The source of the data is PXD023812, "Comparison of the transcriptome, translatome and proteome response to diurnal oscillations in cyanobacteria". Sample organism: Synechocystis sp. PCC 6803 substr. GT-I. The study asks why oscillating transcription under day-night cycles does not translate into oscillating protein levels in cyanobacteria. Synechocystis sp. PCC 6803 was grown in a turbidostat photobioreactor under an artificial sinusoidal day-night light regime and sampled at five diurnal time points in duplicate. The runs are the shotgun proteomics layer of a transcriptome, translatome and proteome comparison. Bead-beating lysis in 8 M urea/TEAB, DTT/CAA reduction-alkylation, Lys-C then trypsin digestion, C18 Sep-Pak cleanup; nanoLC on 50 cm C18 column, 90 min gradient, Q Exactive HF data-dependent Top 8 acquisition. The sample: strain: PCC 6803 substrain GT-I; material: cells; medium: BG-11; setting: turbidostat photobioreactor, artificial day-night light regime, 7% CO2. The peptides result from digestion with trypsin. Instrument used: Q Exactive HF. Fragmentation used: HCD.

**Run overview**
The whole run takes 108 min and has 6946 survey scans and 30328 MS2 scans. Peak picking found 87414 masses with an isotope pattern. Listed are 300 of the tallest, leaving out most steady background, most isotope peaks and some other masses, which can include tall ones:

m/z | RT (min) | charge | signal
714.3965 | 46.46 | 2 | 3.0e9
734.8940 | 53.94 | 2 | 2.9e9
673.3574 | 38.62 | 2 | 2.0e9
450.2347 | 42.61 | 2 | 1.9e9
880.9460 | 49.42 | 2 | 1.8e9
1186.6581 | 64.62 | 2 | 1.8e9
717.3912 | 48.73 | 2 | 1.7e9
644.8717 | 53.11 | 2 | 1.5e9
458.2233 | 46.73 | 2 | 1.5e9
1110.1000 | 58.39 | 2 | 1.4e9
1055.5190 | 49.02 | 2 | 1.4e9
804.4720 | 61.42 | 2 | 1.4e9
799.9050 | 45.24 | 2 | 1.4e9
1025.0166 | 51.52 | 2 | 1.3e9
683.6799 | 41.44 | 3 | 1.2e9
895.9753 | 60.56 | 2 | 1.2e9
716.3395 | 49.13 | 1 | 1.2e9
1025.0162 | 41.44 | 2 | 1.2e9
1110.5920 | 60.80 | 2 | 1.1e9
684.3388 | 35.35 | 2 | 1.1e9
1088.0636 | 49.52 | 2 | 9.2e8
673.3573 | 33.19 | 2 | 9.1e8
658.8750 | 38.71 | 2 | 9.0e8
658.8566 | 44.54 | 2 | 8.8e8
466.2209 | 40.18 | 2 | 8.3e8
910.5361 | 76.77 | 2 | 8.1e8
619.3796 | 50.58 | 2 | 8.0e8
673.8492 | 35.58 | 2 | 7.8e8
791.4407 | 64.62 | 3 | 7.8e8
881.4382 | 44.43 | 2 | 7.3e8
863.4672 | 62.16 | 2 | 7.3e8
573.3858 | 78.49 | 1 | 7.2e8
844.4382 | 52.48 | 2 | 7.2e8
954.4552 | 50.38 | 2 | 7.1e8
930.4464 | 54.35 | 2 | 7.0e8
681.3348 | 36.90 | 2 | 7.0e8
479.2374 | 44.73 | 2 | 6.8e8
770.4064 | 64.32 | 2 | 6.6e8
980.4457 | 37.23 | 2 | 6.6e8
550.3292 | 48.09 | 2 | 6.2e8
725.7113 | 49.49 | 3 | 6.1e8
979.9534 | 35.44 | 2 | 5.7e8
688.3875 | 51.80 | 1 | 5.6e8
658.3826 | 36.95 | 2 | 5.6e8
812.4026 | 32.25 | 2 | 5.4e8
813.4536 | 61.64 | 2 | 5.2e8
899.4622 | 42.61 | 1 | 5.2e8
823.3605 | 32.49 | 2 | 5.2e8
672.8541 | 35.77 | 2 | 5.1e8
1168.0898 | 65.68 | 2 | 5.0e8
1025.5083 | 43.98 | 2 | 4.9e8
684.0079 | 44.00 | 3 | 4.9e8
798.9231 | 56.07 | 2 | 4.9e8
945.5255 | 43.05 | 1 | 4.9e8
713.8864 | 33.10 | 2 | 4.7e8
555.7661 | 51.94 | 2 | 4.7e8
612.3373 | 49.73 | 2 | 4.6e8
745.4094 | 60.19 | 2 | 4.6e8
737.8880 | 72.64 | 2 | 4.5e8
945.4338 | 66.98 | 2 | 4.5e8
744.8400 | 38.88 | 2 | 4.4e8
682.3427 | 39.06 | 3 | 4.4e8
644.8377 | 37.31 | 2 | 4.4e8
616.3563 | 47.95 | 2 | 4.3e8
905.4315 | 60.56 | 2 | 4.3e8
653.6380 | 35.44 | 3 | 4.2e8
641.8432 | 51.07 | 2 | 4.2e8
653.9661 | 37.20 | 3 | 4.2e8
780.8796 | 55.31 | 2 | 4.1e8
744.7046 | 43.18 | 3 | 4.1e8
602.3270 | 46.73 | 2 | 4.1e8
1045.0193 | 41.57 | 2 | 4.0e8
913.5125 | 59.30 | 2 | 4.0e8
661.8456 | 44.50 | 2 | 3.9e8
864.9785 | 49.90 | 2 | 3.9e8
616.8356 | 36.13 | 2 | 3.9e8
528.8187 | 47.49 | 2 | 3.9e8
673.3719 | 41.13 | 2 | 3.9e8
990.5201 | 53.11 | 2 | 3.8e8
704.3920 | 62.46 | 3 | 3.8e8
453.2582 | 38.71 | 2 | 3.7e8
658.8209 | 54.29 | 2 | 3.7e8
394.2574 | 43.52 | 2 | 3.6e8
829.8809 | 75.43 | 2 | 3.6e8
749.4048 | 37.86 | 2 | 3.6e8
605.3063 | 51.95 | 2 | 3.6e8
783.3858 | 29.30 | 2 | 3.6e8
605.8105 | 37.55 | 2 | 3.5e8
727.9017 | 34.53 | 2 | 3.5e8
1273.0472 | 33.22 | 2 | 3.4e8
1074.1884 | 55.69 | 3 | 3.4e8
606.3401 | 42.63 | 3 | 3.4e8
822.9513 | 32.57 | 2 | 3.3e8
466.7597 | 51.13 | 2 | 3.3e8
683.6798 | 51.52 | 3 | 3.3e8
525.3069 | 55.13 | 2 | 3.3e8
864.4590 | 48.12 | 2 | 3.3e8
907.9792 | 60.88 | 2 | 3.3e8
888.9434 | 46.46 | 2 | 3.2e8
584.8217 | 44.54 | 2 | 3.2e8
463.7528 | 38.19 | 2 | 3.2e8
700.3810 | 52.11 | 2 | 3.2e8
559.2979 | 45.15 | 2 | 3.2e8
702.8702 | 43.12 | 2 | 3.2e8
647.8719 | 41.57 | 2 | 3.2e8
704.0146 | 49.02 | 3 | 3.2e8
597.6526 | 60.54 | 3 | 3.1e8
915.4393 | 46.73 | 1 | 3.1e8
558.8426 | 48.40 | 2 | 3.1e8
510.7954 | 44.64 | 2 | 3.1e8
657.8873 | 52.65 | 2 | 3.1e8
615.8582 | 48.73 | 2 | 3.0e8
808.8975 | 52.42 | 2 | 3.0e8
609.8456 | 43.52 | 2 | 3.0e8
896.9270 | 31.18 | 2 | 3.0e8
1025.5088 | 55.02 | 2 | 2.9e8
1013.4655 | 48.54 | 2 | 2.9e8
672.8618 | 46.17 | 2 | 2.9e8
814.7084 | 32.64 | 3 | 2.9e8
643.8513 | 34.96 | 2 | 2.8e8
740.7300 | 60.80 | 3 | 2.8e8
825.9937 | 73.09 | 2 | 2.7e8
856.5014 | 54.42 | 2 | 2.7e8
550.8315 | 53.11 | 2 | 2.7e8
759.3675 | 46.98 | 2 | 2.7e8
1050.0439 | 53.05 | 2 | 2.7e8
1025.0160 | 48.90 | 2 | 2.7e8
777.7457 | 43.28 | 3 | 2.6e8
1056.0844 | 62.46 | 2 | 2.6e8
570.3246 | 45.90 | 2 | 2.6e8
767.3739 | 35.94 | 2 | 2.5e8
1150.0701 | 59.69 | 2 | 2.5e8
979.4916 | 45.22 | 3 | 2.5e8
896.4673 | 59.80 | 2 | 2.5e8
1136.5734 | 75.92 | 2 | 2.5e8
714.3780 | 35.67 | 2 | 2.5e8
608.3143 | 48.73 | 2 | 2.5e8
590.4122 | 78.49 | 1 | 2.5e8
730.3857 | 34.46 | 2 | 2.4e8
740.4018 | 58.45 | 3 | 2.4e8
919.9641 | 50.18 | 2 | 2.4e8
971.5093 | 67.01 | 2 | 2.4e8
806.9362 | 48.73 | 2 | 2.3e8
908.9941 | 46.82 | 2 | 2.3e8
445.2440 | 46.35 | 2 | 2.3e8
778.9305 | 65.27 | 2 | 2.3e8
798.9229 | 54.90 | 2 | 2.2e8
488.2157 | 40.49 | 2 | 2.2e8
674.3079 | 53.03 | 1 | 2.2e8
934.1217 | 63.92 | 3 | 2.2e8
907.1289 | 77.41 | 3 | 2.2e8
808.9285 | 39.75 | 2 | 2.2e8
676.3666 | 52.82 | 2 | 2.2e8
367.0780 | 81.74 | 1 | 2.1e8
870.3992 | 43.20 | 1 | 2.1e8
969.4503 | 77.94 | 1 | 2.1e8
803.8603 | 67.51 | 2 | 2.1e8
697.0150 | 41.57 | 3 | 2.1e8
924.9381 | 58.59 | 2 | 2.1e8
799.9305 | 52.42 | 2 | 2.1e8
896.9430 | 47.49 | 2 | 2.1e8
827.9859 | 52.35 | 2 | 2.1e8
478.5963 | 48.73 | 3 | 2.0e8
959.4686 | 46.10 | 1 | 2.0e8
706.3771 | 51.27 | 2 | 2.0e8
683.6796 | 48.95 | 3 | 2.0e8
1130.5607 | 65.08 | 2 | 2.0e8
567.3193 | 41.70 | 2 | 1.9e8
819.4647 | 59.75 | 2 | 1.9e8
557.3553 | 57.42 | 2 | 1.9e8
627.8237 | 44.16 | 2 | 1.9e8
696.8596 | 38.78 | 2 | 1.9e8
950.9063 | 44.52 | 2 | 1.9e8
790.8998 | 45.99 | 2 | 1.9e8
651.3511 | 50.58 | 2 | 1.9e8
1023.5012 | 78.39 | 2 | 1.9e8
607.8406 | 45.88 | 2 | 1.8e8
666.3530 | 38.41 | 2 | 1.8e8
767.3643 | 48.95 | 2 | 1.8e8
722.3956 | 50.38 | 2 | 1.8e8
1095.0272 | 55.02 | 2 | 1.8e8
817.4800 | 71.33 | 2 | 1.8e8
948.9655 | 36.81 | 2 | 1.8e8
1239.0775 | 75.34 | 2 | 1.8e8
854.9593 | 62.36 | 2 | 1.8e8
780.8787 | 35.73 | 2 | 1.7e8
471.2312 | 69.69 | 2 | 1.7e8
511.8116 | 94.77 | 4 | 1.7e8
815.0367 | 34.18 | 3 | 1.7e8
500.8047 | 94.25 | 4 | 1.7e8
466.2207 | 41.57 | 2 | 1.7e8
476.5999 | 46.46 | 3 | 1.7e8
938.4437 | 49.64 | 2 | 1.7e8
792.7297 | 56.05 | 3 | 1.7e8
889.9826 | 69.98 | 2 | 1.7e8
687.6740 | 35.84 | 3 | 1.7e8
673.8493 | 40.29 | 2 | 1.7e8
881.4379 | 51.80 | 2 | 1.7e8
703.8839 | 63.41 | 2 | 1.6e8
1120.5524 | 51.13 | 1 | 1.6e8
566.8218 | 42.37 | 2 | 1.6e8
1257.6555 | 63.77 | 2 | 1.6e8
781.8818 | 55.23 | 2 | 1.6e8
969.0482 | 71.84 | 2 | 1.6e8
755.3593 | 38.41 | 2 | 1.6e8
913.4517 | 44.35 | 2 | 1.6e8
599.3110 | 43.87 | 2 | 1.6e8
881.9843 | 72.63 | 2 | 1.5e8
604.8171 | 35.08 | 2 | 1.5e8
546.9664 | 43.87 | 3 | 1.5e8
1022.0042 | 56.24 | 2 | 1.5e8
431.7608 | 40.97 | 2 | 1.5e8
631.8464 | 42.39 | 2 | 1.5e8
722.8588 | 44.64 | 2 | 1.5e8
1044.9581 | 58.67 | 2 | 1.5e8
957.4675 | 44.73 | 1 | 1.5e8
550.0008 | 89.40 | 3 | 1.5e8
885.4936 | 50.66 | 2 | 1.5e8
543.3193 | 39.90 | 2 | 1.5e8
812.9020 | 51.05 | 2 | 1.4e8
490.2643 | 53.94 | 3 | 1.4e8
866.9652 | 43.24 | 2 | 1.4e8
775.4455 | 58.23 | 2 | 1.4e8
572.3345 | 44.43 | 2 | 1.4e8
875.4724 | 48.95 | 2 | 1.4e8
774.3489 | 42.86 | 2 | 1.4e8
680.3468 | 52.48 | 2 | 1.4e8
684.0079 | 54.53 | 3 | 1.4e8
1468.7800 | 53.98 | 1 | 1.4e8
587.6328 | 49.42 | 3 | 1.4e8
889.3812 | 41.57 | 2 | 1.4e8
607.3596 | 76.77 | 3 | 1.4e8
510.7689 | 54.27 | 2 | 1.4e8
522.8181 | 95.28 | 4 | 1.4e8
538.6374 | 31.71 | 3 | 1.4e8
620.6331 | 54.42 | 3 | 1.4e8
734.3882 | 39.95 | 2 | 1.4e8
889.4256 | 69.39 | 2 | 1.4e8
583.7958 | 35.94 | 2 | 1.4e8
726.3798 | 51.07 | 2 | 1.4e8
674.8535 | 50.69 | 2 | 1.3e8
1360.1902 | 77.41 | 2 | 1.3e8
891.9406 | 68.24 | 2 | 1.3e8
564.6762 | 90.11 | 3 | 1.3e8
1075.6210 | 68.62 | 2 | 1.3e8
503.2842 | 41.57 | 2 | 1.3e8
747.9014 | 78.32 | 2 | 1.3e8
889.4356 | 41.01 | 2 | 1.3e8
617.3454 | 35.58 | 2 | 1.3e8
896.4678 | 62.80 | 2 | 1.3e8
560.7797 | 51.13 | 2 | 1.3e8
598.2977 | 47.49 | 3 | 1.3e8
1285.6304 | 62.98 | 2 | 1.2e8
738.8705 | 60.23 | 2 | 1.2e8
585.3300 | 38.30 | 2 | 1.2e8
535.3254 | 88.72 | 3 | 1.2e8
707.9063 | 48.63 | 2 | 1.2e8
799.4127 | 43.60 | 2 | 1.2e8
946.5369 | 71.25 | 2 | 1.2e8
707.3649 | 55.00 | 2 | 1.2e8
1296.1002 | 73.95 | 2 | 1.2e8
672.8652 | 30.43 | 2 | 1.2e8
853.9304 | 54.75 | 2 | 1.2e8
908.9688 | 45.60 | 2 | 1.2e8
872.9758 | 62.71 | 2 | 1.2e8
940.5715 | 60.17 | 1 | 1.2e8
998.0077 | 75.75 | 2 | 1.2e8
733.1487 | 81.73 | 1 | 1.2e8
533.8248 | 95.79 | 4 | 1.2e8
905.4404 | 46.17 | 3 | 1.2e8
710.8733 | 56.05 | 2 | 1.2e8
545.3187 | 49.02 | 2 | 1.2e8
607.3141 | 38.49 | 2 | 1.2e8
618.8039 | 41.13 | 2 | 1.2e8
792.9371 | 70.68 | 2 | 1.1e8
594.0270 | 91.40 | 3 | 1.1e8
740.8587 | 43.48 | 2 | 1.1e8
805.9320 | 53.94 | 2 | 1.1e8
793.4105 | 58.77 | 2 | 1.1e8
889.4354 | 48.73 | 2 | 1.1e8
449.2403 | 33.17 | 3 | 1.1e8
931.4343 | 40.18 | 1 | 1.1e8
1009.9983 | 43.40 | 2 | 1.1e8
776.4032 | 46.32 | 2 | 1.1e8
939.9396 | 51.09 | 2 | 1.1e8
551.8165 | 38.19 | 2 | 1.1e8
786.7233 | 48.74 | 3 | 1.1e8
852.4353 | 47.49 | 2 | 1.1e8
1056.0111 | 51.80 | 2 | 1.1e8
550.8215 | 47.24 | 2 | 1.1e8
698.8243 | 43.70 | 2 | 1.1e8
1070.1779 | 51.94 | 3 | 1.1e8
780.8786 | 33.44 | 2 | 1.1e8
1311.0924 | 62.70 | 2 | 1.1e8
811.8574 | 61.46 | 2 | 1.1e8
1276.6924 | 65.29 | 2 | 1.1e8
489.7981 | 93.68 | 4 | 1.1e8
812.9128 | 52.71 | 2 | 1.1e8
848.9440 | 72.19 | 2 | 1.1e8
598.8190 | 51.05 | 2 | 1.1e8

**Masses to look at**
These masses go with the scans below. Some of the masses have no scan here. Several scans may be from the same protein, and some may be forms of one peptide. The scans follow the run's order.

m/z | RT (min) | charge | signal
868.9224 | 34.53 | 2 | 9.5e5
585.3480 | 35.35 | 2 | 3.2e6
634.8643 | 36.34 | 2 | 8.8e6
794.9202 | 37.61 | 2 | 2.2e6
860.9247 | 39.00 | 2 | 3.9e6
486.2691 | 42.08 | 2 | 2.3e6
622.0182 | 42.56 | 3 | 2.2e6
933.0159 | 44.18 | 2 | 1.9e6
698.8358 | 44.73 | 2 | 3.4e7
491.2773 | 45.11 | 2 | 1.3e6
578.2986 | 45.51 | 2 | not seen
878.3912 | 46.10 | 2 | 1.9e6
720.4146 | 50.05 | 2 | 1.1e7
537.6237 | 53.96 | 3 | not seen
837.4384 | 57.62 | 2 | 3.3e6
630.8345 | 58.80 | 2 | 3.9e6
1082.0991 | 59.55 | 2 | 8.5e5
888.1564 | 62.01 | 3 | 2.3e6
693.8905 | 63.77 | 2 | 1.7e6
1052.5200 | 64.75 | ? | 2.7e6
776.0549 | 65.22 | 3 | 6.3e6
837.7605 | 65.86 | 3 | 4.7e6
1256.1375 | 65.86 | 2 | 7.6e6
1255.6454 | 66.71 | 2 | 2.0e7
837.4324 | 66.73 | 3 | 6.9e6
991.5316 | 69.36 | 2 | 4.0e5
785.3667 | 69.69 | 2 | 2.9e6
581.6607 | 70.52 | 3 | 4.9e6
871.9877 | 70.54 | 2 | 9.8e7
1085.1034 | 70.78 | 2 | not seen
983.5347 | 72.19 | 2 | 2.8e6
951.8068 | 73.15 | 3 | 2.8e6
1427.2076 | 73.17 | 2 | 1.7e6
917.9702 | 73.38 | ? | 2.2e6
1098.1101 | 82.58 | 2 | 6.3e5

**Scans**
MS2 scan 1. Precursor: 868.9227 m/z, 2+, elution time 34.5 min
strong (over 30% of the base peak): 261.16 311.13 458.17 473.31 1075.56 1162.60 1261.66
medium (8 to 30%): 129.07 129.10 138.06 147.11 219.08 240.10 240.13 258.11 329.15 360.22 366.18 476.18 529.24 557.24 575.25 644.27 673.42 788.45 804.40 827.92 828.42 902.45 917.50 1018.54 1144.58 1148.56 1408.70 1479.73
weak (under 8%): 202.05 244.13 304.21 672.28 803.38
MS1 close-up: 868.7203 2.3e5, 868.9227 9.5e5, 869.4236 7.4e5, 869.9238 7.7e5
Ion assignments: y11 at 1162.60; b4-H2O at 458.17; b3-H2O at 311.13; y2 at 261.16; y10 at 1075.56; y12 at 1261.66; y4 at 473.31; b2-H2O at 240.10; y3 at 360.22; y15(2+) at 804.40; int(AM[Oxidation]) at 219.08; b2 at 258.11; b3 at 329.15; y6 at 673.42; y14 at 1479.73; b4 at 476.18; b5-H2O at 557.24; y1 at 147.11; y8 at 917.50; y9 at 1018.54; y13 at 1408.70; y11-H2O at 1144.58; y1-H2O at 129.10; b6-H2O at 644.27; b5 at 575.25; y7 at 788.45; y2-NH3 at 244.13
Matches: {"EQAM[Oxidation]VSGTEDSILVNK": "secure, 99%"}

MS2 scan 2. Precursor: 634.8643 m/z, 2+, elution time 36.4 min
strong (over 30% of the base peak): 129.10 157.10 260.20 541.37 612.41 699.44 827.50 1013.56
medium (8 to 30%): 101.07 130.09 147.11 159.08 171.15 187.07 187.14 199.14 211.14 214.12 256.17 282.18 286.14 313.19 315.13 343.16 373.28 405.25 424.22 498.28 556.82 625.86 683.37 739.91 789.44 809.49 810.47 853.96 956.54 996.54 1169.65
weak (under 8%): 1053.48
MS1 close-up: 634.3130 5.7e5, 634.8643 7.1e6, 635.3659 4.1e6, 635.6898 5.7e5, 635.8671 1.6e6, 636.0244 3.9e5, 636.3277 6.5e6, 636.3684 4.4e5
Ion assignments: y10 at 1013.56; y5 at 541.37; y7 at 699.44; y8 at 827.50; b2 at 157.10; y2 at 260.20; a2 at 129.10; y6 at 612.41; y1 at 147.11; y8-NH3 at 810.47; int(GE) at 187.07; y9 at 956.54; int(GVGE) at 343.16; b3 at 256.17; parent-H2O(2+) at 625.86; int(GEQ) at 315.13; int(VGE) at 286.14; y8-H2O(2+) at 405.25; imm. Q at 101.07; y1-NH3 at 130.09; y3 at 373.28; y12 at 1169.65; int(PAI) at 282.18; b4 at 313.19; int(GVG) at 214.12; y11(2+) at 556.82; y10-NH3 at 996.54; y10-H2O(2+) at 498.28; int(SA) at 159.08; b5-H2O at 424.22; y8-H2O at 809.49
Matches: {"VGVGEQSAPAILK": "secure, 99%"}

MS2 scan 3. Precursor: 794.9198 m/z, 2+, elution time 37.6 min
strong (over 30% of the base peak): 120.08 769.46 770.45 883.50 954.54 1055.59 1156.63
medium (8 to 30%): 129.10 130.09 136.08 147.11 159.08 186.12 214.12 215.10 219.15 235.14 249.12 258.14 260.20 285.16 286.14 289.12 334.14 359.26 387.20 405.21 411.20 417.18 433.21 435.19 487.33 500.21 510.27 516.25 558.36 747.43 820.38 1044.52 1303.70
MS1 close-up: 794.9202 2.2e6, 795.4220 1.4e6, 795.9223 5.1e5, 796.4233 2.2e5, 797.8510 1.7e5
Ion assignments: y7 at 769.46; y11 at 1156.63; y10 at 1055.59; y8 at 883.50; y9 at 954.54; imm. F at 120.08; y12 at 1303.70; b2 at 215.10; y1 at 147.11; int(N[Deamidated]AF) at 334.14; b3 at 286.14; a4 at 405.21; y2 at 260.20; y5 at 558.36; y4 at 487.33; int(PNAQ) at 411.20; int(PNAQV) at 510.27; b5-H2O at 516.25; b8 at 820.38; a3 at 258.14; y3 at 359.26; int(N[Deamidated]AFT) at 435.19; int(FT) at 249.12; y1-H2O at 129.10; b4 at 433.21; y1-NH3 at 130.09
Matches: {"VN[Deamidated]AFTTANPNAQVIK": "secure, 98%"}

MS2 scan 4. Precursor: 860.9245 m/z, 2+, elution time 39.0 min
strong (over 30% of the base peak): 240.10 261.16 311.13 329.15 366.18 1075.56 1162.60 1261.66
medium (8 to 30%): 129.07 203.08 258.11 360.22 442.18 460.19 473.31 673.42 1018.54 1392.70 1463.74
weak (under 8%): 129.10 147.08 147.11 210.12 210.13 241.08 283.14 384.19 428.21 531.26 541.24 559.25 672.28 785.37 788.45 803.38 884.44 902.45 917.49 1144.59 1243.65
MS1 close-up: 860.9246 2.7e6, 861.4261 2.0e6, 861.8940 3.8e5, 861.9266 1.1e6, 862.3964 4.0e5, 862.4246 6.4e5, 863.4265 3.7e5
Compared with scan 1, this peptide measures about 16.00 Da lighter. The peaks in common include that scan's y4, y6, y7, y8, y9, y10, y11 and y12. Shifted by that mass: scan 1's b4 to 460.19, b5 to 559.25, y13 to 1392.70, y14 to 1463.74.
Ion assignments: y11 at 1162.60; b3-H2O at 311.13; b3 at 329.15; y12 at 1261.66; b2-H2O at 240.10; y10 at 1075.56; y2 at 261.16; y4 at 473.31; b2 at 258.11; b4-H2O at 442.18; y14 at 1463.74; b4 at 460.19; y3 at 360.22; y13 at 1392.70; y6 at 673.42; int(AM) at 203.08; y9 at 1018.54; b5-H2O at 541.24; y11-H2O at 1144.59; y8 at 917.49; b5 at 559.25; y1 at 147.11; y7 at 788.45; b2-NH3 at 241.08; y1-H2O at 129.10; y12-H2O at 1243.65; a5 at 531.26
Matches: {"EQAMVSGTEDSILVNK": "secure, 99%"}

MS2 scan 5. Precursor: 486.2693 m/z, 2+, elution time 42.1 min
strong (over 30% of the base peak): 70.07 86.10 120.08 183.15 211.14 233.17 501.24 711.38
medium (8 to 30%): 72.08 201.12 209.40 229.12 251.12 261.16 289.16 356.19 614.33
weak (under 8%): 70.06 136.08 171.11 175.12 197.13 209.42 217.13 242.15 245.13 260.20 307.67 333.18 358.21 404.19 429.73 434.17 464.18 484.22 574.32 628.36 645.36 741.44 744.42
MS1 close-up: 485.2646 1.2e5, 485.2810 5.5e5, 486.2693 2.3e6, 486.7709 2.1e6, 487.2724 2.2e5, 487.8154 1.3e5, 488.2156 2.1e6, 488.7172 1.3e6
Ion assignments: y5 at 501.24; y7 at 711.38; imm. L/I at 86.10; int(PL-CO) at 183.15; a2 at 233.17; int(PL) at 211.14; imm. F at 120.08; imm. P at 70.07; y3 at 289.16; y5(2+) at 251.12; y7(2+) at 356.19; b2 at 261.16; y6 at 614.33; y8(2+) at 429.73; y1 at 175.12; b3 at 358.21; y6(2+) at 307.67; y4 at 404.19; y5-NH3 at 484.22; int(FP) at 245.13; int(FP-CO) at 217.13
Matches: {"IFPLPDGGR": "secure, 99%"}

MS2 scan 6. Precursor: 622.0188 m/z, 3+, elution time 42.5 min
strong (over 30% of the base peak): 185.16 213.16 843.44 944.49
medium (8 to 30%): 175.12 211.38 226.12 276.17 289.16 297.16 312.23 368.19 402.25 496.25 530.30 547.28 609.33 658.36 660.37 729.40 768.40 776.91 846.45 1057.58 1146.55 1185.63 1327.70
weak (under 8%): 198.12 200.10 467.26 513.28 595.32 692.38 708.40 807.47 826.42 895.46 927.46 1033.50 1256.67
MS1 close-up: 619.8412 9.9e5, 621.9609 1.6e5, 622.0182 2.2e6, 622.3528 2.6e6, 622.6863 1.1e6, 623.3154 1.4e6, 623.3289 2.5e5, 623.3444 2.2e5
Ion assignments: b2 at 213.16; a2 at 185.16; y7 at 843.44; y8 at 944.49; y4 at 530.30; y5 at 658.36; int(PQ) at 226.12; y6 at 729.40; int(PQA) at 297.16; y9 at 1057.58; int(PQAAQ) at 496.25; y14-NH3(2+) at 768.40; y3 at 402.25; int(PQAA) at 368.19; y14(2+) at 776.91; b3 at 312.23; y1 at 175.12; y2 at 289.16; y10 at 1185.63; int(PQAAQL) at 609.33; y12 at 1327.70; y11 at 1256.67; int(PQ-CO) at 198.12; b8 at 807.47; int(QA) at 200.10; y4-NH3 at 513.28; y7-NH3 at 826.42; y8-NH3 at 927.46
Matches: {"VLVPQAAQLTNAQQLNR": "secure, 99%"}

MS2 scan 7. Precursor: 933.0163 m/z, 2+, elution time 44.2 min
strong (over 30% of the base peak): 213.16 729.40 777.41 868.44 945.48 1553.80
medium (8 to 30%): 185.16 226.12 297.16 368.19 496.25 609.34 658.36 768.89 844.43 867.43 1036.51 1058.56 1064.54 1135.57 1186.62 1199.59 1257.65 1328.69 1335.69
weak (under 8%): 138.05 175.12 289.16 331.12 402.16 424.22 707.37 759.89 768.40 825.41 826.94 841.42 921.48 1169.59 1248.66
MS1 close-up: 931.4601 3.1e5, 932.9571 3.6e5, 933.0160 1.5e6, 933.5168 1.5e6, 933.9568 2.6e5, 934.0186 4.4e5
Against scan 6, this peptide measures about 0.98 Da heavier. The peaks in common include that scan's b2, y1, y2 and y6. Moved by the same mass: scan 6's y7 to 844.43, y8 to 945.48, y9 to 1058.56, y10 to 1186.62, y11 to 1257.65.
Ion assignments: y14(2+) at 777.41; b2 at 213.16; y14 at 1553.80; y8 at 945.48; y6 at 729.40; y12 at 1328.69; int(PQ) at 226.12; y11 at 1257.65; y9 at 1058.56; y7 at 844.43; y10 at 1186.62; int(PQA) at 297.16; y14-NH3(2+) at 768.89; int(PQAA) at 368.19; a2 at 185.16; int(PQAAQ) at 496.25; int(PQAAQL) at 609.34; y15(2+) at 826.94; y10-NH3 at 1169.59; y1 at 175.12; y14-H2O(2+) at 768.40; y2 at 289.16
Matches: {"VLVPQAAQLTN[Deamidated]AQQLNR": "secure, 99%"}

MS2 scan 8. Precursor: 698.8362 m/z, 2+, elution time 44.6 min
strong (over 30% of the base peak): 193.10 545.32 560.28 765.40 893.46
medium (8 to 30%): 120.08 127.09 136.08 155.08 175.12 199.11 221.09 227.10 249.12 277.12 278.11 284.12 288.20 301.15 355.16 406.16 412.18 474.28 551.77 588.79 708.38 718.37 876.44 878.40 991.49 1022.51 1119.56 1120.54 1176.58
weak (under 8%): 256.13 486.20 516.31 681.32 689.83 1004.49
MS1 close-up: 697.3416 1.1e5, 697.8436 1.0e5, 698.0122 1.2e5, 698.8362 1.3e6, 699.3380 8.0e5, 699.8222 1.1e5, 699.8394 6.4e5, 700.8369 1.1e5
Ion assignments: y6 at 765.40; y7 at 893.46; a2 at 193.10; y9(2+) at 560.28; y4 at 545.32; y1 at 175.12; int(GP) at 155.08; y10 at 1176.58; int(PE) at 227.10; y8 at 1022.51; int(GPE) at 284.12; int(GP-CO) at 127.09; y10(2+) at 588.79; y5 at 708.38; y3 at 474.28; imm. Y at 136.08; y9 at 1119.56; y2 at 288.20; b2 at 221.09; int(PEQ) at 355.16; int(PE-CO) at 199.11; int(GPEQ) at 412.18; y7-NH3 at 876.44; y9-NH3(2+) at 551.77; b3 at 278.11; b5-H2O at 486.20; parent-H2O(2+) at 689.83; y8-H2O at 1004.49
Matches: {"GYGPEQGYAWLR": "secure, 99%"}
Likely interfering peptide: FEEIC[Carbamidomethyl]SDLIDR/2 at m/z 698.82, with b2 at 277.12; b3 at 406.16; y4 at 516.31; y6 at 718.37; y7 at 878.40; y8 at 991.49

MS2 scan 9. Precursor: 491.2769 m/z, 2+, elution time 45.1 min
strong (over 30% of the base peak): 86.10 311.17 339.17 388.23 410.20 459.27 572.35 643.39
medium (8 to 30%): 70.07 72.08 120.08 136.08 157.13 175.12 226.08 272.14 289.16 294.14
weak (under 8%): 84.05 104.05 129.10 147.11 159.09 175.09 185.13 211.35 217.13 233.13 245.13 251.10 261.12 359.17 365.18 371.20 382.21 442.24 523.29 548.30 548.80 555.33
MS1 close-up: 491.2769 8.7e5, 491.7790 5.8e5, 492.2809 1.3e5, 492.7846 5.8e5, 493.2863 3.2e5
Ion assignments: y4 at 459.27; imm. L/I at 86.10; b3 at 339.17; y5 at 572.35; b4 at 410.20; a3 at 311.17; y6 at 643.39; y3 at 388.23; y1 at 175.12; y2 at 289.16; imm. V at 72.08; y2-NH3 at 272.14; b2 at 226.08; int(IA-CO) at 157.13; int(IA) at 185.13; b5 at 523.29; a4 at 382.21; a1 at 84.05; y4-NH3 at 442.24; y3-NH3 at 371.20; y5-NH3 at 555.33
Matches: {"[Gln->pyro-Glu]-QNIALAVNR": "secure, 99%"}

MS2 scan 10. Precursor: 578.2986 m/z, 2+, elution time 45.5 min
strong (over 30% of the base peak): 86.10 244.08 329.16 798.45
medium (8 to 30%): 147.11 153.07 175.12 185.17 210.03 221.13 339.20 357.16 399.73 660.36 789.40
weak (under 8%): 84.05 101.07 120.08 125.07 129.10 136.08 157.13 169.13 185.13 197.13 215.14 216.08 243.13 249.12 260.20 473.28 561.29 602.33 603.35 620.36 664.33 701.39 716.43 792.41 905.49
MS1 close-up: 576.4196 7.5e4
Ion assignments: imm. L/I at 86.10; y7 at 789.40; y6 at 660.36; y1 at 147.11; y1-H2O at 129.10; a1 at 84.05; y5 at 561.29; imm. Q at 101.07
Matches: {"[Gln->pyro-Glu]-QAAIEVEDVAK": "probable, 90%"}

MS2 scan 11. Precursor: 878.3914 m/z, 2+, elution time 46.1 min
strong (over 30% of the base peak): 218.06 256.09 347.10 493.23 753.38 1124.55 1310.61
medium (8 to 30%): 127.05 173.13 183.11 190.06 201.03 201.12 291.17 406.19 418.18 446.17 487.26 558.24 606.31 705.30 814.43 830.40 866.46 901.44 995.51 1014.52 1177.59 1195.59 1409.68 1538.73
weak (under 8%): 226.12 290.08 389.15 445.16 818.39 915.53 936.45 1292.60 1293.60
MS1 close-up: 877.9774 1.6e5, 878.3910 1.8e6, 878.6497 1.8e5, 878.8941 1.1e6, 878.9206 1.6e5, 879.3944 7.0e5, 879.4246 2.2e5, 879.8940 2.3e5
Ion assignments: y12 at 1310.61; b3 at 347.10; b2 at 218.06; y5 at 493.23; y7 at 753.38; y10 at 1124.55; y6 at 606.31; y13 at 1409.68; y9 at 995.51; y8 at 866.46; y3 at 291.17; y11 at 1195.59; int(IS) at 201.12; b4 at 446.17; a2 at 190.06; a4 at 418.18; y4 at 406.19; y14 at 1538.73; int(IS-CO) at 173.13; int(IS-H2O) at 183.11; y12-H2O 13C at 1293.60; y12-H2O at 1292.60; int(N[Deamidated]AEE) at 445.16; int(C[Carbamidomethyl]E) at 290.08; int(C[Carbamidomethyl]EV) at 389.15
Matches: {"GC[Carbamidomethyl]EVN[Deamidated]AEEIFISDGSK": "secure, 99%"}

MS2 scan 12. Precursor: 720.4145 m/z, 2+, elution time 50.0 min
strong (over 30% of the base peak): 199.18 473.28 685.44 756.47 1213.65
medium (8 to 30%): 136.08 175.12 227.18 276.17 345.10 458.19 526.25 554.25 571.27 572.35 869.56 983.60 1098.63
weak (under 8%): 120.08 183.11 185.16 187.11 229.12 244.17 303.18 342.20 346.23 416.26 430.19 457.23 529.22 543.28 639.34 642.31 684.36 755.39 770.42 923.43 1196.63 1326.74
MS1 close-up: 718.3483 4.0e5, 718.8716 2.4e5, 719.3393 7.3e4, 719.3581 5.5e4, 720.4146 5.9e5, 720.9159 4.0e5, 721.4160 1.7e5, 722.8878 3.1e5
Ion assignments: y7 at 756.47; y11 at 1213.65; a2 at 199.18; y4 at 473.28; y6 at 685.44; y5 at 572.35; b2 at 227.18; y8 at 869.56; int(IDDN) at 458.19; y10 at 1098.63; y9 at 983.60; b5 at 571.27; y1 at 175.12; b5-NH3 at 554.25; int(DDN) at 345.10; b3 at 342.20; y2 at 303.18; b6 at 684.36; y11-NH3 at 1196.63; a5 at 543.28; y3 at 416.26; y12 at 1326.74; b4 at 457.23; int(ID) at 229.12; b7 at 755.39
Matches: {"IIDDNIALVGLQR": "secure, 99%"}

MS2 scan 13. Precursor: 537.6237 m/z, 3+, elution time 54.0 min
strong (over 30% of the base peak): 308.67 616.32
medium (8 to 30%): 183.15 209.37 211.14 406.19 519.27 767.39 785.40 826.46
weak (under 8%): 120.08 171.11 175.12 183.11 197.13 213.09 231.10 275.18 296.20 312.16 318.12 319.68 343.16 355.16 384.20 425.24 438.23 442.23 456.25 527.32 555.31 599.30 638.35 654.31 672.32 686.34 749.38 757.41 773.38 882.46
Ion assignments: y5 at 616.32; y5(2+) at 308.67; int(PL-CO) at 183.15; b8 at 785.40; y3 at 406.19; y4 at 519.27; y7 at 826.46; b8-H2O at 767.39; int(PL) at 211.14; y1 at 175.12; b7-H2O at 638.35; y5-NH3 at 599.30; b5 at 456.25; b6 at 555.31; b5-H2O at 438.23; a8 at 757.41; int(GIGD) at 343.16; b9 at 882.46; y14(2+) at 749.38; b2 at 171.11; y2-NH3 at 318.12; int(TE) at 231.10; int(TE-H2O) at 213.09; a6 at 527.32
Matches: {"LGIGDVTEPLPLAC[Carbamidomethyl]R": "secure, 99%"}

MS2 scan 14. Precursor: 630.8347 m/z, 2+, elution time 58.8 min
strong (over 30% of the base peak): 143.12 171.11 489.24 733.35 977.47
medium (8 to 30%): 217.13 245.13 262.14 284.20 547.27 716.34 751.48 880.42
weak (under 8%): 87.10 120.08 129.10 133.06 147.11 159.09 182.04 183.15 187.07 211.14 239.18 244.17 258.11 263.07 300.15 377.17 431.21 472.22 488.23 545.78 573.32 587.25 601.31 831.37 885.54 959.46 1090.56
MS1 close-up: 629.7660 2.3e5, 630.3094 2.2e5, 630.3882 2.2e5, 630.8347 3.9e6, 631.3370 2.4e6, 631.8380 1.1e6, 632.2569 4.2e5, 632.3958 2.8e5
Ion assignments: y8 at 977.47; b2 at 171.11; y8(2+) at 489.24; a2 at 143.12; y6 at 733.35; y5 at 547.27; y7 at 880.42; int(PF-CO) at 217.13; int(PF) at 245.13; y2 at 262.14; int(PFWGLD) at 716.34; b3 at 284.20; int(PFWG) at 488.23; y9 at 1090.56; int(PFWGL) at 601.31; y9(2+) at 545.78; y3 at 377.17; y1 at 147.11; int(PFW) at 431.21; y8-H2O at 959.46; int(WGLD) at 472.22; imm. F at 120.08; y1-H2O at 129.10; imm. W at 159.09; int(IP) at 211.14; int(IP-CO) at 183.15
Matches: {"AVIPFWGLDDK": "secure, 99%"}

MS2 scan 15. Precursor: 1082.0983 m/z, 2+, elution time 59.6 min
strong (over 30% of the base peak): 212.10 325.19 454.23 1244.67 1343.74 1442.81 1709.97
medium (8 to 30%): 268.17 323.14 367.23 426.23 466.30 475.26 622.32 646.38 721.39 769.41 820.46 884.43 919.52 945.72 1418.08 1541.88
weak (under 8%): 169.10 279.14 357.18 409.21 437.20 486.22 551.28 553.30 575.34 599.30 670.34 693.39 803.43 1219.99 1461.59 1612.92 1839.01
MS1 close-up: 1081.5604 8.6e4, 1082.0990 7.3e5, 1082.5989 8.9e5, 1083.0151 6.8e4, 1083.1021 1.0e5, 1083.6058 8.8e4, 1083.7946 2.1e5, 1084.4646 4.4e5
Ion assignments: y12 at 1244.67; b4 at 454.23; y17 at 1709.97; b2 at 212.10; b3 at 325.19; y13 at 1343.74; y14 at 1442.81; int(PAVV) at 367.23; b7 at 721.39; a4 at 426.23; b8 at 820.46; int(PAVVV) at 466.30; b9 at 919.52; int(PAV) at 268.17; y6 at 646.38; b6 at 622.32; y15 at 1541.88; b4-NH3 at 437.20; int(PTSEAI) at 599.30; b8-NH3 at 803.43; b5 at 551.28; y16 at 1612.92; int(PTSEA) at 486.22; int(PA) at 169.10; y18 at 1839.01; a7 at 693.39; int(NLE) at 357.18; y5 at 575.34
Matches: {"PNLEPAVVVPTSEAIAVDLTK": "secure, 99%"}

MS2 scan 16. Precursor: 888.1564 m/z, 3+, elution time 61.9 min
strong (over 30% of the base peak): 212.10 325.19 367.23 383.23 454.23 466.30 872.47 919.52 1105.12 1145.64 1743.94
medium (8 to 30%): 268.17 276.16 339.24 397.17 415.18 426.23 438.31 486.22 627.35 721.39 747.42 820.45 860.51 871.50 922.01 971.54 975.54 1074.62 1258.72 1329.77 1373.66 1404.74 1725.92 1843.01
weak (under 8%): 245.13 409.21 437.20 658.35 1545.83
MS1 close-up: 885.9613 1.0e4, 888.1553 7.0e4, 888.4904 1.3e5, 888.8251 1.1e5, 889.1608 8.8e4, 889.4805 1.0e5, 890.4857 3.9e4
Against scan 15, this peptide measures about 499.27 Da heavier. Recurring here: that scan's b2, b3, b4, b7, b8 and b9. Shifted by that mass: that scan's y6 to 1145.64 (y10 here), y12 to 1743.94 (y16 here), y13 to 1843.01 (y17 here).
Ion assignments: y16 at 1743.94; b4 at 454.23; b2 at 212.10; int(PAVV) at 367.23; b3 at 325.19; y10 at 1145.64; y16(2+) at 872.47; y21(2+) at 1105.12; b9 at 919.52; int(PAVVV) at 466.30; int(PAV) at 268.17; b8 at 820.45; b7 at 721.39; y8 at 975.54; a4 at 426.23; y11 at 1258.72; y17(2+) at 922.01; int(PTSEA) at 486.22; y17 at 1843.01; y7 at 860.51; y18(2+) at 971.54; y12 at 1329.77; y2 at 276.16; int(PTSE) at 415.18; y6 at 747.42; b14 at 1404.74; y16-H2O at 1725.92; b4-NH3 at 437.20; y14 at 1545.83
Matches: {"PNLEPAVVVPTSEAIAVDLTKLEEK": "secure, 99%"}

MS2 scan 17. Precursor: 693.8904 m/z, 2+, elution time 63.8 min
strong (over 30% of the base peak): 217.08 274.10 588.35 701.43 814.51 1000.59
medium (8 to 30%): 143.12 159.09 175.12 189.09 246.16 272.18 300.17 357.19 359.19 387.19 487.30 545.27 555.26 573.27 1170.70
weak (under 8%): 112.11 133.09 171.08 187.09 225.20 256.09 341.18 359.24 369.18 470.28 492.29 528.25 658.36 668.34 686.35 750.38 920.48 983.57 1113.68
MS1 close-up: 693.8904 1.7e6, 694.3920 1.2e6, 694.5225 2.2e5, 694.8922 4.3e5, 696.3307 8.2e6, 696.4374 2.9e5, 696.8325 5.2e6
Ion assignments: y8 at 1000.59; y7 at 814.51; b3 at 274.10; y6 at 701.43; y5 at 588.35; b2 at 217.08; a4 at 359.19; imm. W at 159.09; b4 at 387.19; a2 at 189.09; y10 at 1170.70; b5 at 573.27; y4 at 487.30; y1 at 175.12; a5 at 545.27; int(LW-CO) at 272.18; y2 at 246.16; int(GLW) at 357.19; b5-H2O at 555.26; int(LW) at 300.17; b4-H2O at 369.18; y3 at 359.24; b6 at 686.35; b3-H2O at 256.09; y9 at 1113.68; y4-NH3 at 470.28; b6-H2O at 668.34; y8-NH3 at 983.57; a6 at 658.36; y8-NH3(2+) at 492.29
Matches: {"SEGLWILTQLAR": "secure, 99%"}

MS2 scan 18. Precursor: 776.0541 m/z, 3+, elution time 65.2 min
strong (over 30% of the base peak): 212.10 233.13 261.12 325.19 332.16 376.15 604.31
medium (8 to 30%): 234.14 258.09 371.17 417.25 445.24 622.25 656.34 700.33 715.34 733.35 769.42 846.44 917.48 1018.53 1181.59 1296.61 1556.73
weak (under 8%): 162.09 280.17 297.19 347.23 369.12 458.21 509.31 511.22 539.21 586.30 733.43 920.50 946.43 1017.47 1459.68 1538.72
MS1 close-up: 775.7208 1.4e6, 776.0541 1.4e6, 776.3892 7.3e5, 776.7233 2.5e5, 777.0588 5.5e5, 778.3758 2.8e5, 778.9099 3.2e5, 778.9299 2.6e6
Ion assignments: no ion series assigned
Matches: unidentified

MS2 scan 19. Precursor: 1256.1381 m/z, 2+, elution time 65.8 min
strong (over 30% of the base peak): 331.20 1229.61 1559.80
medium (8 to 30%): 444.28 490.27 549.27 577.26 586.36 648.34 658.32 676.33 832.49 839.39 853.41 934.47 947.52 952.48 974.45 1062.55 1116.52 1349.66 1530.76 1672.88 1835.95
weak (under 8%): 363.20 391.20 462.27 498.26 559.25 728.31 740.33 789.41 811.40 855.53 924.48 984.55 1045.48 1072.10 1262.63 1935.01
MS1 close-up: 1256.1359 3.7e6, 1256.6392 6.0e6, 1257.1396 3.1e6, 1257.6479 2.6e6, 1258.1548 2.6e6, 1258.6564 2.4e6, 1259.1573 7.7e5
Ion assignments: y15 at 1559.80; y3 at 331.20; y17 at 1835.95; y16 at 1672.88; b8 at 839.39; b6 at 577.26; y9 at 947.52; b9 at 952.48; b7 at 676.33; y13 at 1349.66; y10 at 1062.55; a6 at 549.27; a7 at 648.34; y6 at 586.36; y4 at 444.28; b7-H2O at 658.32; y8 at 832.49; b9-H2O at 934.47; b6-H2O at 559.25; a8 at 811.40; int(YGGL) at 391.20; y18 at 1935.01; a9 at 924.48; y12 at 1262.63; int(PISAE) at 498.26
Matches: {"GEYGGLVYLPISAEN[Deamidated]DFVAAIPSK": "secure, 99%"}

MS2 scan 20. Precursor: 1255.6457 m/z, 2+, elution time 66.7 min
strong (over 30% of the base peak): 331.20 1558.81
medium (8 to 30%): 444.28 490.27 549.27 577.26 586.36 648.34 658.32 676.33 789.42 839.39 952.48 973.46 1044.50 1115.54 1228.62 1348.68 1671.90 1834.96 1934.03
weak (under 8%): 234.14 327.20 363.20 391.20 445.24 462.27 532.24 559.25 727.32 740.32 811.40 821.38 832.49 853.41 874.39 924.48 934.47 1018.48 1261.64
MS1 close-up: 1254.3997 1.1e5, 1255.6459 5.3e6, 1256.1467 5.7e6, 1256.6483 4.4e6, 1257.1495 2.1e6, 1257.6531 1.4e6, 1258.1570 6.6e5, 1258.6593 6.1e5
Relative to scan 19, this peptide measures about 0.98 Da lighter. Shared peaks include that scan's b6, b7, b8, b9, y3, y4, y6 and y8. Moved by the same mass: scan 19's y12 to 1261.64, y13 to 1348.68, y15 to 1558.81, y16 to 1671.90, y17 to 1834.96.
Ion assignments: y15 at 1558.81; y3 at 331.20; y17 at 1834.96; y16 at 1671.90; b6 at 577.26; b7 at 676.33; b9 at 952.48; b8 at 839.39; y13 at 1348.68; a6 at 549.27; a7 at 648.34; y6 at 586.36; b7-H2O at 658.32; y4 at 444.28; y18 at 1934.03; b9-H2O at 934.47; b6-H2O at 559.25; int(YGGL) at 391.20; a8 at 811.40; b8-H2O at 821.38; a9 at 924.48; y8 at 832.49; int(GGLV) at 327.20; y12 at 1261.64; y2 at 234.14
Matches: {"GEYGGLVYLPISAENDFVAAIPSK": "probable, 90%"}

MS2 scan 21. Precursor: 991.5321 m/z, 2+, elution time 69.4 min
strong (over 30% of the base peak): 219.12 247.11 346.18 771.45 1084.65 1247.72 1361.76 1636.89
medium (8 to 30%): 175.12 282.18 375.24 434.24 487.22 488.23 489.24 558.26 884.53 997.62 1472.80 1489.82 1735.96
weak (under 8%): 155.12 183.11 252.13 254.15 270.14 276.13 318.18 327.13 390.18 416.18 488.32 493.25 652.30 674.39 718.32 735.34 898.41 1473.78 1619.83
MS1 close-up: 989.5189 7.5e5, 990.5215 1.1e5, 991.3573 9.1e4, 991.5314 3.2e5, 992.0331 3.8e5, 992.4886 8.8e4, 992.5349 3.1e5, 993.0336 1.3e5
Ion assignments: y6 at 771.45; b3 at 346.18; y13 at 1636.89; b2 at 247.11; y11 at 1361.76; y9 at 1084.65; a2 at 219.12; y10 at 1247.72; y7 at 884.53; y12 at 1489.82; y3 at 375.24; y8 at 997.62; y1 at 175.12; y14 at 1735.96; b3-CH4SO at 282.18; a3 at 318.18; b4 at 493.25; y4 at 488.32; int(FQ) at 276.13; b6-NH3 at 718.32; y5 at 674.39; b7 at 898.41; b6 at 735.34; b2-CH4SO at 183.11; int(FQN) at 390.18
Matches: {"M[Oxidation]VVFQNYSLLPWLTVR": "secure, 99%"}

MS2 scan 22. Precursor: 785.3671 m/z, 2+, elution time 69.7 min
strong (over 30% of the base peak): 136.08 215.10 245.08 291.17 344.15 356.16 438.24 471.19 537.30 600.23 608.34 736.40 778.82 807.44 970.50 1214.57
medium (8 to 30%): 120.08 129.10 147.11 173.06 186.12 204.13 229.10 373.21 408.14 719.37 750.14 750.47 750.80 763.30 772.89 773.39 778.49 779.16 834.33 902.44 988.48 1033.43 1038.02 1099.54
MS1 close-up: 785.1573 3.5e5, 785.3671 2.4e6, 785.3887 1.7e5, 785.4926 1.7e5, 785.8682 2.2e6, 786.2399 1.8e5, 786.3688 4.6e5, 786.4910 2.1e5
Ion assignments: int(DE) at 245.08; y4 at 438.24; y8 at 807.44; y9 at 970.50; y3 at 291.17; b4 at 471.19; int(VD) at 215.10; b3 at 356.16; b5 at 600.23; y11 at 1214.57; y6 at 608.34; y7 at 736.40; int(VDE) at 344.15; y5 at 537.30; imm. Y at 136.08; y2 at 204.13; imm. F at 120.08; y10 at 1099.54; b6 at 763.30; b9 at 1033.43; y7-NH3 at 719.37; y1 at 147.11; a2 at 229.10; y1-H2O at 129.10; int(DEY) at 408.14; y2-H2O at 186.12; b7 at 834.33
Matches: {"C[Pyro-carbamidomethyl]IVDEYAQAVFSGK": "favoured, 70%", "anything else": "outside chance, 30%"}

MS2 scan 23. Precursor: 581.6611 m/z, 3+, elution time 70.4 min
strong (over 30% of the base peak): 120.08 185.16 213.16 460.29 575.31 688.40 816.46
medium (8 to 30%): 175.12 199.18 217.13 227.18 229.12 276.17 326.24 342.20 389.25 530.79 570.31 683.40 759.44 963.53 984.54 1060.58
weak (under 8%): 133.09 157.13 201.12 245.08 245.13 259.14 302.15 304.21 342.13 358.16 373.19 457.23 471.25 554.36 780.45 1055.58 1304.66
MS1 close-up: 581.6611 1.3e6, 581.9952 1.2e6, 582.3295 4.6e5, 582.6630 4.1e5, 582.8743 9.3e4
Ion assignments: y5 at 575.31; y8 at 816.46; y4 at 460.29; y6 at 688.40; a2 at 185.16; b2 at 213.16; imm. F at 120.08; y10 at 1060.58; b6 at 683.40; y10(2+) at 530.79; y7 at 759.44; y3 at 389.25; b3 at 326.24; y9 at 963.53; int(LD) at 229.12; y1 at 175.12; int(LLD) at 342.20; int(LL-CO) at 199.18; int(PF-CO) at 217.13; int(LL) at 227.18; y2 at 276.17; b9 at 984.54; int(LLDE) at 471.25; int(DE) at 245.08; b7 at 780.45; y12 at 1304.66; int(DEP) at 342.13; b10 at 1055.58; y2-NH3 at 259.14; int(PF) at 245.13; int(LD-CO) at 201.12; b5 at 554.36; int(PFGA) at 373.19; int(LDE) at 358.16; int(PFG) at 302.15
Matches: {"VLLLDEPFGALDALTR": "secure, 99%"}

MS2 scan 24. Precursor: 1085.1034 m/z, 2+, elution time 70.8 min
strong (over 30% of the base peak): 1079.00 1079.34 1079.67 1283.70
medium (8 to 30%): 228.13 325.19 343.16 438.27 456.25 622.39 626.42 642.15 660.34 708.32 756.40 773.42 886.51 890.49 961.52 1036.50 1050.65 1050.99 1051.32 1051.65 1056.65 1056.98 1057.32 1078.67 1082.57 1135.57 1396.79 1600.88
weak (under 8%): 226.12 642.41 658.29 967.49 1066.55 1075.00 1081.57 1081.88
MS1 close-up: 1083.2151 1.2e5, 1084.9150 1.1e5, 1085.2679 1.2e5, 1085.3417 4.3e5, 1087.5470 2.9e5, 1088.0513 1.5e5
Ion assignments: y12 at 1283.70; b7 at 773.42; b2 at 228.13; y13 at 1396.79; b4 at 456.25; y6 at 626.42; y15 at 1600.88; b7-NH3 at 756.40; b8 at 886.51; int(NLD) at 343.16; int(PLTDC[Carbamidomethyl]A) at 658.29
Matches: {"INLDLGFIPLTDC[Carbamidomethyl]APLVVAK": "probable, 90%"}

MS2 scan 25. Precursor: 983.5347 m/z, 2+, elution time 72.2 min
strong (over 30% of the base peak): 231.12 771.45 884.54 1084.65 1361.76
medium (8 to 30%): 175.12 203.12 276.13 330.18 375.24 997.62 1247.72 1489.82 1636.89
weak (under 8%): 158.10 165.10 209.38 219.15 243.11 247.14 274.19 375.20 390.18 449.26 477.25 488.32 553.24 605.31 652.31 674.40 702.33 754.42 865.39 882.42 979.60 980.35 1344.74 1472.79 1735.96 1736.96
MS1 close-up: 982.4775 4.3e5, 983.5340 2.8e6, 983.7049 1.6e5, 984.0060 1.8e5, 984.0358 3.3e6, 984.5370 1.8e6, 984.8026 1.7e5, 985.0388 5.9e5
Relative to scan 21, this peptide measures about 15.99 Da lighter. Recurring here: scan 21's y7, y8, y9, y10, y11, y12, y13 and y14. Moved by the same mass: scan 21's b2 to 231.12, b3 to 330.18, b4 to 477.25, b7 to 882.42.
Ion assignments: y6 at 771.45; y9 at 1084.65; b2 at 231.12; y11 at 1361.76; y7 at 884.54; y10 at 1247.72; b3 at 330.18; a2 at 203.12; y12 at 1489.82; y8 at 997.62; y13 at 1636.89; y3 at 375.24; int(FQ) at 276.13; y1 at 175.12; y12-NH3 at 1472.79; int(VFQ) at 375.20; y4 at 488.32; int(VF-CO) at 219.15; int(VF) at 247.14; int(FQN) at 390.18; y14 13C at 1736.96; y8-H2O at 979.60; y14 at 1735.96; b4 at 477.25; b7 at 882.42; y6-NH3 at 754.42; y11-NH3 at 1344.74; y5 at 674.40; b6-NH3 at 702.33; int(FQNY) at 553.24; int(QN) at 243.11; y2 at 274.19; a4 at 449.26; b5 at 605.31; b7-NH3 at 865.39
Matches: {"MVVFQNYSLLPWLTVR": "secure, 99%"}

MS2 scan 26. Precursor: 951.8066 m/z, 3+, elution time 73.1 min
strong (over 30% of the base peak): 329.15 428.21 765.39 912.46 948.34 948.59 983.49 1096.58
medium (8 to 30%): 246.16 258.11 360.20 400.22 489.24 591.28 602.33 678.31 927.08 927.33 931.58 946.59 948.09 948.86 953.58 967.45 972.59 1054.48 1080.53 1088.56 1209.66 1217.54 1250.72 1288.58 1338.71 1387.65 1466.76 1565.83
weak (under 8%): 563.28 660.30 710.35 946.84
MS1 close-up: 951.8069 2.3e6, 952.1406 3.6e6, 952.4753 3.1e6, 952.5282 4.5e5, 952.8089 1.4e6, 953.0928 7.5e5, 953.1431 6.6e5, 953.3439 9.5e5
Ion assignments: y8 at 983.49; y7 at 912.46; y9 at 1096.58; y6 at 765.39; b4 at 329.15; b5 at 428.21; y5 at 602.33; y4 at 489.24; b3 at 258.11; y12 at 1466.76; b7 at 678.31; b6 at 591.28; y11 at 1338.71; y10 at 1209.66; y3 at 360.20; a5 at 400.22; b14 at 1387.65; y13 at 1565.83; b13 at 1288.58; y19(2+) at 1088.56; y2 at 246.16; a6 at 563.28; b7-H2O at 660.30
Matches: {"GAEAVYSPEGQAQVQELIAFYLENAR": "secure, 99%"}

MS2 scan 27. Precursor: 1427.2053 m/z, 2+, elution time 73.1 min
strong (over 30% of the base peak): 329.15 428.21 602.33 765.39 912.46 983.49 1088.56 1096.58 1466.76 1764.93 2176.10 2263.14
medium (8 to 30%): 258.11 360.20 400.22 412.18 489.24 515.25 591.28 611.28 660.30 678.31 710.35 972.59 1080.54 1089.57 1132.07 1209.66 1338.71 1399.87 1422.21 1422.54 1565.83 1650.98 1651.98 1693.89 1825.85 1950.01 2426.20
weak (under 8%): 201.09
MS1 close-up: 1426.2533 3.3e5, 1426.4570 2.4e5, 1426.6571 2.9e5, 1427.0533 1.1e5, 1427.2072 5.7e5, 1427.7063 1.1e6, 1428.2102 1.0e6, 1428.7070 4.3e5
The same neutral mass as scan 26, at another charge and at about the same time. Recurring here: that scan's y7, y8, y9, y10, y11, y12, y13 and y19(2+).
Ion assignments: y19 at 2176.10; y8 at 983.49; y12 at 1466.76; y6 at 765.39; y7 at 912.46; y20 at 2263.14; b4 at 329.15; y15 at 1764.93; y9 at 1096.58; y19(2+) at 1088.56; y5 at 602.33; b5 at 428.21; y13 at 1565.83; y14 at 1693.89; y21 at 2426.20; y17 at 1950.01; y11 at 1338.71; y10 at 1209.66; y4 at 489.24; y3 at 360.20; b7 at 678.31; b3 at 258.11; a5 at 400.22; b6 at 591.28; int(PEGQAQ) at 611.28; int(PEGQ) at 412.18; y20(2+) at 1132.07; b7-H2O at 660.30; int(AE) at 201.09
Matches: {"GAEAVYSPEGQAQVQELIAFYLENAR": "secure, 99%"}

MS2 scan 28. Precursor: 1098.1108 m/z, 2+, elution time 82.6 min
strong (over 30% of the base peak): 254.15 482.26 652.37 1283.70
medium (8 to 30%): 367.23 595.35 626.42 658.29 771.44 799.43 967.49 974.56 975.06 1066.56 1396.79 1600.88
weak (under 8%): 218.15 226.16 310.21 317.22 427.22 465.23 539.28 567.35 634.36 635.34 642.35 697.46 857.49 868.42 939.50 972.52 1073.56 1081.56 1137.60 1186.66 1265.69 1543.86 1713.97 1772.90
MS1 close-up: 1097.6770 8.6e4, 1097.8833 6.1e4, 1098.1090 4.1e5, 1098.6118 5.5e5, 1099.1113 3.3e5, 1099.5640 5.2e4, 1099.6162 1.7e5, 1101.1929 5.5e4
Against scan 24, the neutral mass is about 26.01 Da heavier. Recurring here: scan 24's y6, y12, y13 and y15. Shifted by that mass: that scan's b2 to 254.15, b4 to 482.26, b7 to 799.43.
Ion assignments: y12 at 1283.70; b6 at 652.37; b4 at 482.26; b2 at 254.15; b5 at 595.35; y6 at 626.42; b7 at 799.43; y13 at 1396.79; y15 at 1600.88; a7 at 771.44; b3 at 367.23; int(PLTDC[Carbamidomethyl]A) at 658.29; b6-NH3 at 635.34; y8 at 857.49; y3 at 317.22; y10 at 1073.56; b4-NH3 at 465.23; y14 at 1543.86; a2 at 226.16; a5 at 567.35; b6-H2O at 634.36; y9 at 972.52; y7 at 697.46; y2 at 218.15; y12(2+) at 642.35; y12-H2O at 1265.69; int(PLTD) at 427.22; int(PLV) at 310.21; y11 at 1186.66; y16 at 1713.97
Matches: {"[Delta:H(2)C(2)]-INLDLGFIPLTDC[Carbamidomethyl]APLVVAK": "probable, 90%"}

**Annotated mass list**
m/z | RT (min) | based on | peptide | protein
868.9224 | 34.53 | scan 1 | EQAM[Oxidation]VSGTEDSILVNK | slr0076
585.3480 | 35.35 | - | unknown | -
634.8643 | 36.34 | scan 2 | VGVGEQSAPAILK | gcvP
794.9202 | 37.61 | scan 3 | VN[Deamidated]AFTTANPNAQVIK | dapL
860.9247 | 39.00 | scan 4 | EQAMVSGTEDSILVNK | slr0076
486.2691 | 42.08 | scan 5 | IFPLPDGGR | nrtC
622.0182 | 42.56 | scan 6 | VLVPQAAQLTNAQQLNR | slr0076
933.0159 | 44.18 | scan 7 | VLVPQAAQLTN[Deamidated]AQQLNR | slr0076
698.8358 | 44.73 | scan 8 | GYGPEQGYAWLR | dapL
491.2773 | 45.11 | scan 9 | [Gln->pyro-Glu]-QNIALAVNR | nrtC
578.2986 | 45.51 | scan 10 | [Gln->pyro-Glu]-QAAIEVEDVAK | gcvP
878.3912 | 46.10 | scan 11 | GC[Carbamidomethyl]EVN[Deamidated]AEEIFISDGSK | dapL
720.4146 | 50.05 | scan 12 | IIDDNIALVGLQR | nrtC
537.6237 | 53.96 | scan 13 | LGIGDVTEPLPLAC[Carbamidomethyl]R | dapL
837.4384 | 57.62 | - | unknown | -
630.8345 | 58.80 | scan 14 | AVIPFWGLDDK | Sll1071 protein (P73281)
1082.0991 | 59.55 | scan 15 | PNLEPAVVVPTSEAIAVDLTK | gcvP
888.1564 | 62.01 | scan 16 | PNLEPAVVVPTSEAIAVDLTKLEEK | gcvP
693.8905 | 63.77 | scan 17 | SEGLWILTQLAR | nrtC
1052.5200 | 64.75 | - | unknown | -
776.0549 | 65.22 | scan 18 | unknown | -
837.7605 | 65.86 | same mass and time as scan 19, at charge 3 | GEYGGLVYLPISAEN[Deamidated]DFVAAIPSK | dapL
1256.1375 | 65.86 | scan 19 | GEYGGLVYLPISAEN[Deamidated]DFVAAIPSK | dapL
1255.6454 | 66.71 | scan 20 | GEYGGLVYLPISAENDFVAAIPSK | dapL
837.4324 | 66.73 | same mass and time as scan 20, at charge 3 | GEYGGLVYLPISAENDFVAAIPSK | dapL
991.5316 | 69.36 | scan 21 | M[Oxidation]VVFQNYSLLPWLTVR | nrtC
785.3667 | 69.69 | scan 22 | C[Pyro-carbamidomethyl]IVDEYAQAVFSGK (uncertain) | slr0076, if the peptide is right
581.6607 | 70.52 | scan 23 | VLLLDEPFGALDALTR | nrtC
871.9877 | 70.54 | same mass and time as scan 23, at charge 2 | VLLLDEPFGALDALTR | nrtC
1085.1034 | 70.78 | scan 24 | INLDLGFIPLTDC[Carbamidomethyl]APLVVAK | nrtC
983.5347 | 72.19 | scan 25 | MVVFQNYSLLPWLTVR | nrtC
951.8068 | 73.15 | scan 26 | GAEAVYSPEGQAQVQELIAFYLENAR | dapL
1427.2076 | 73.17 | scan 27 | GAEAVYSPEGQAQVQELIAFYLENAR | dapL
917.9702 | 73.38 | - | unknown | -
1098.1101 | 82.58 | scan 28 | [Delta:H(2)C(2)]-INLDLGFIPLTDC[Carbamidomethyl]APLVVAK | nrtC

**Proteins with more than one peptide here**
- Scans 1, 4, 6 and 7: 2 peptides of Iron-sulfur cluster assembly SufBD family protein slr0076 (slr0076, Q55792). These scans cover residues 28-43 and 351-367 of its 453 residues. Scan 22 may belong here too.
- Scans 2, 10, 15 and 16: 4 peptides of Glycine dehydrogenase (decarboxylating) (gcvP, P74416). These scans cover residues 2-26, 411-423 and 846-856 of its 983 residues.
- Scans 3, 8, 11, 13, 19, 20, 26 and 27: 6 peptides of LL-diaminopimelate aminotransferase (dapL, Q55828). These scans cover residues 24-53, 71-82, 94-109, 152-175 and 301-326 of its 412 residues.
- Scans 5, 9, 12, 17, 21, 23, 24, 25 and 28: 7 peptides of Nitrate import ATP-binding protein NrtC (nrtC, P73450). These scans cover residues 13-21, 81-105, 118-130, 159-174, 281-300 and 576-587 of its 670 residues.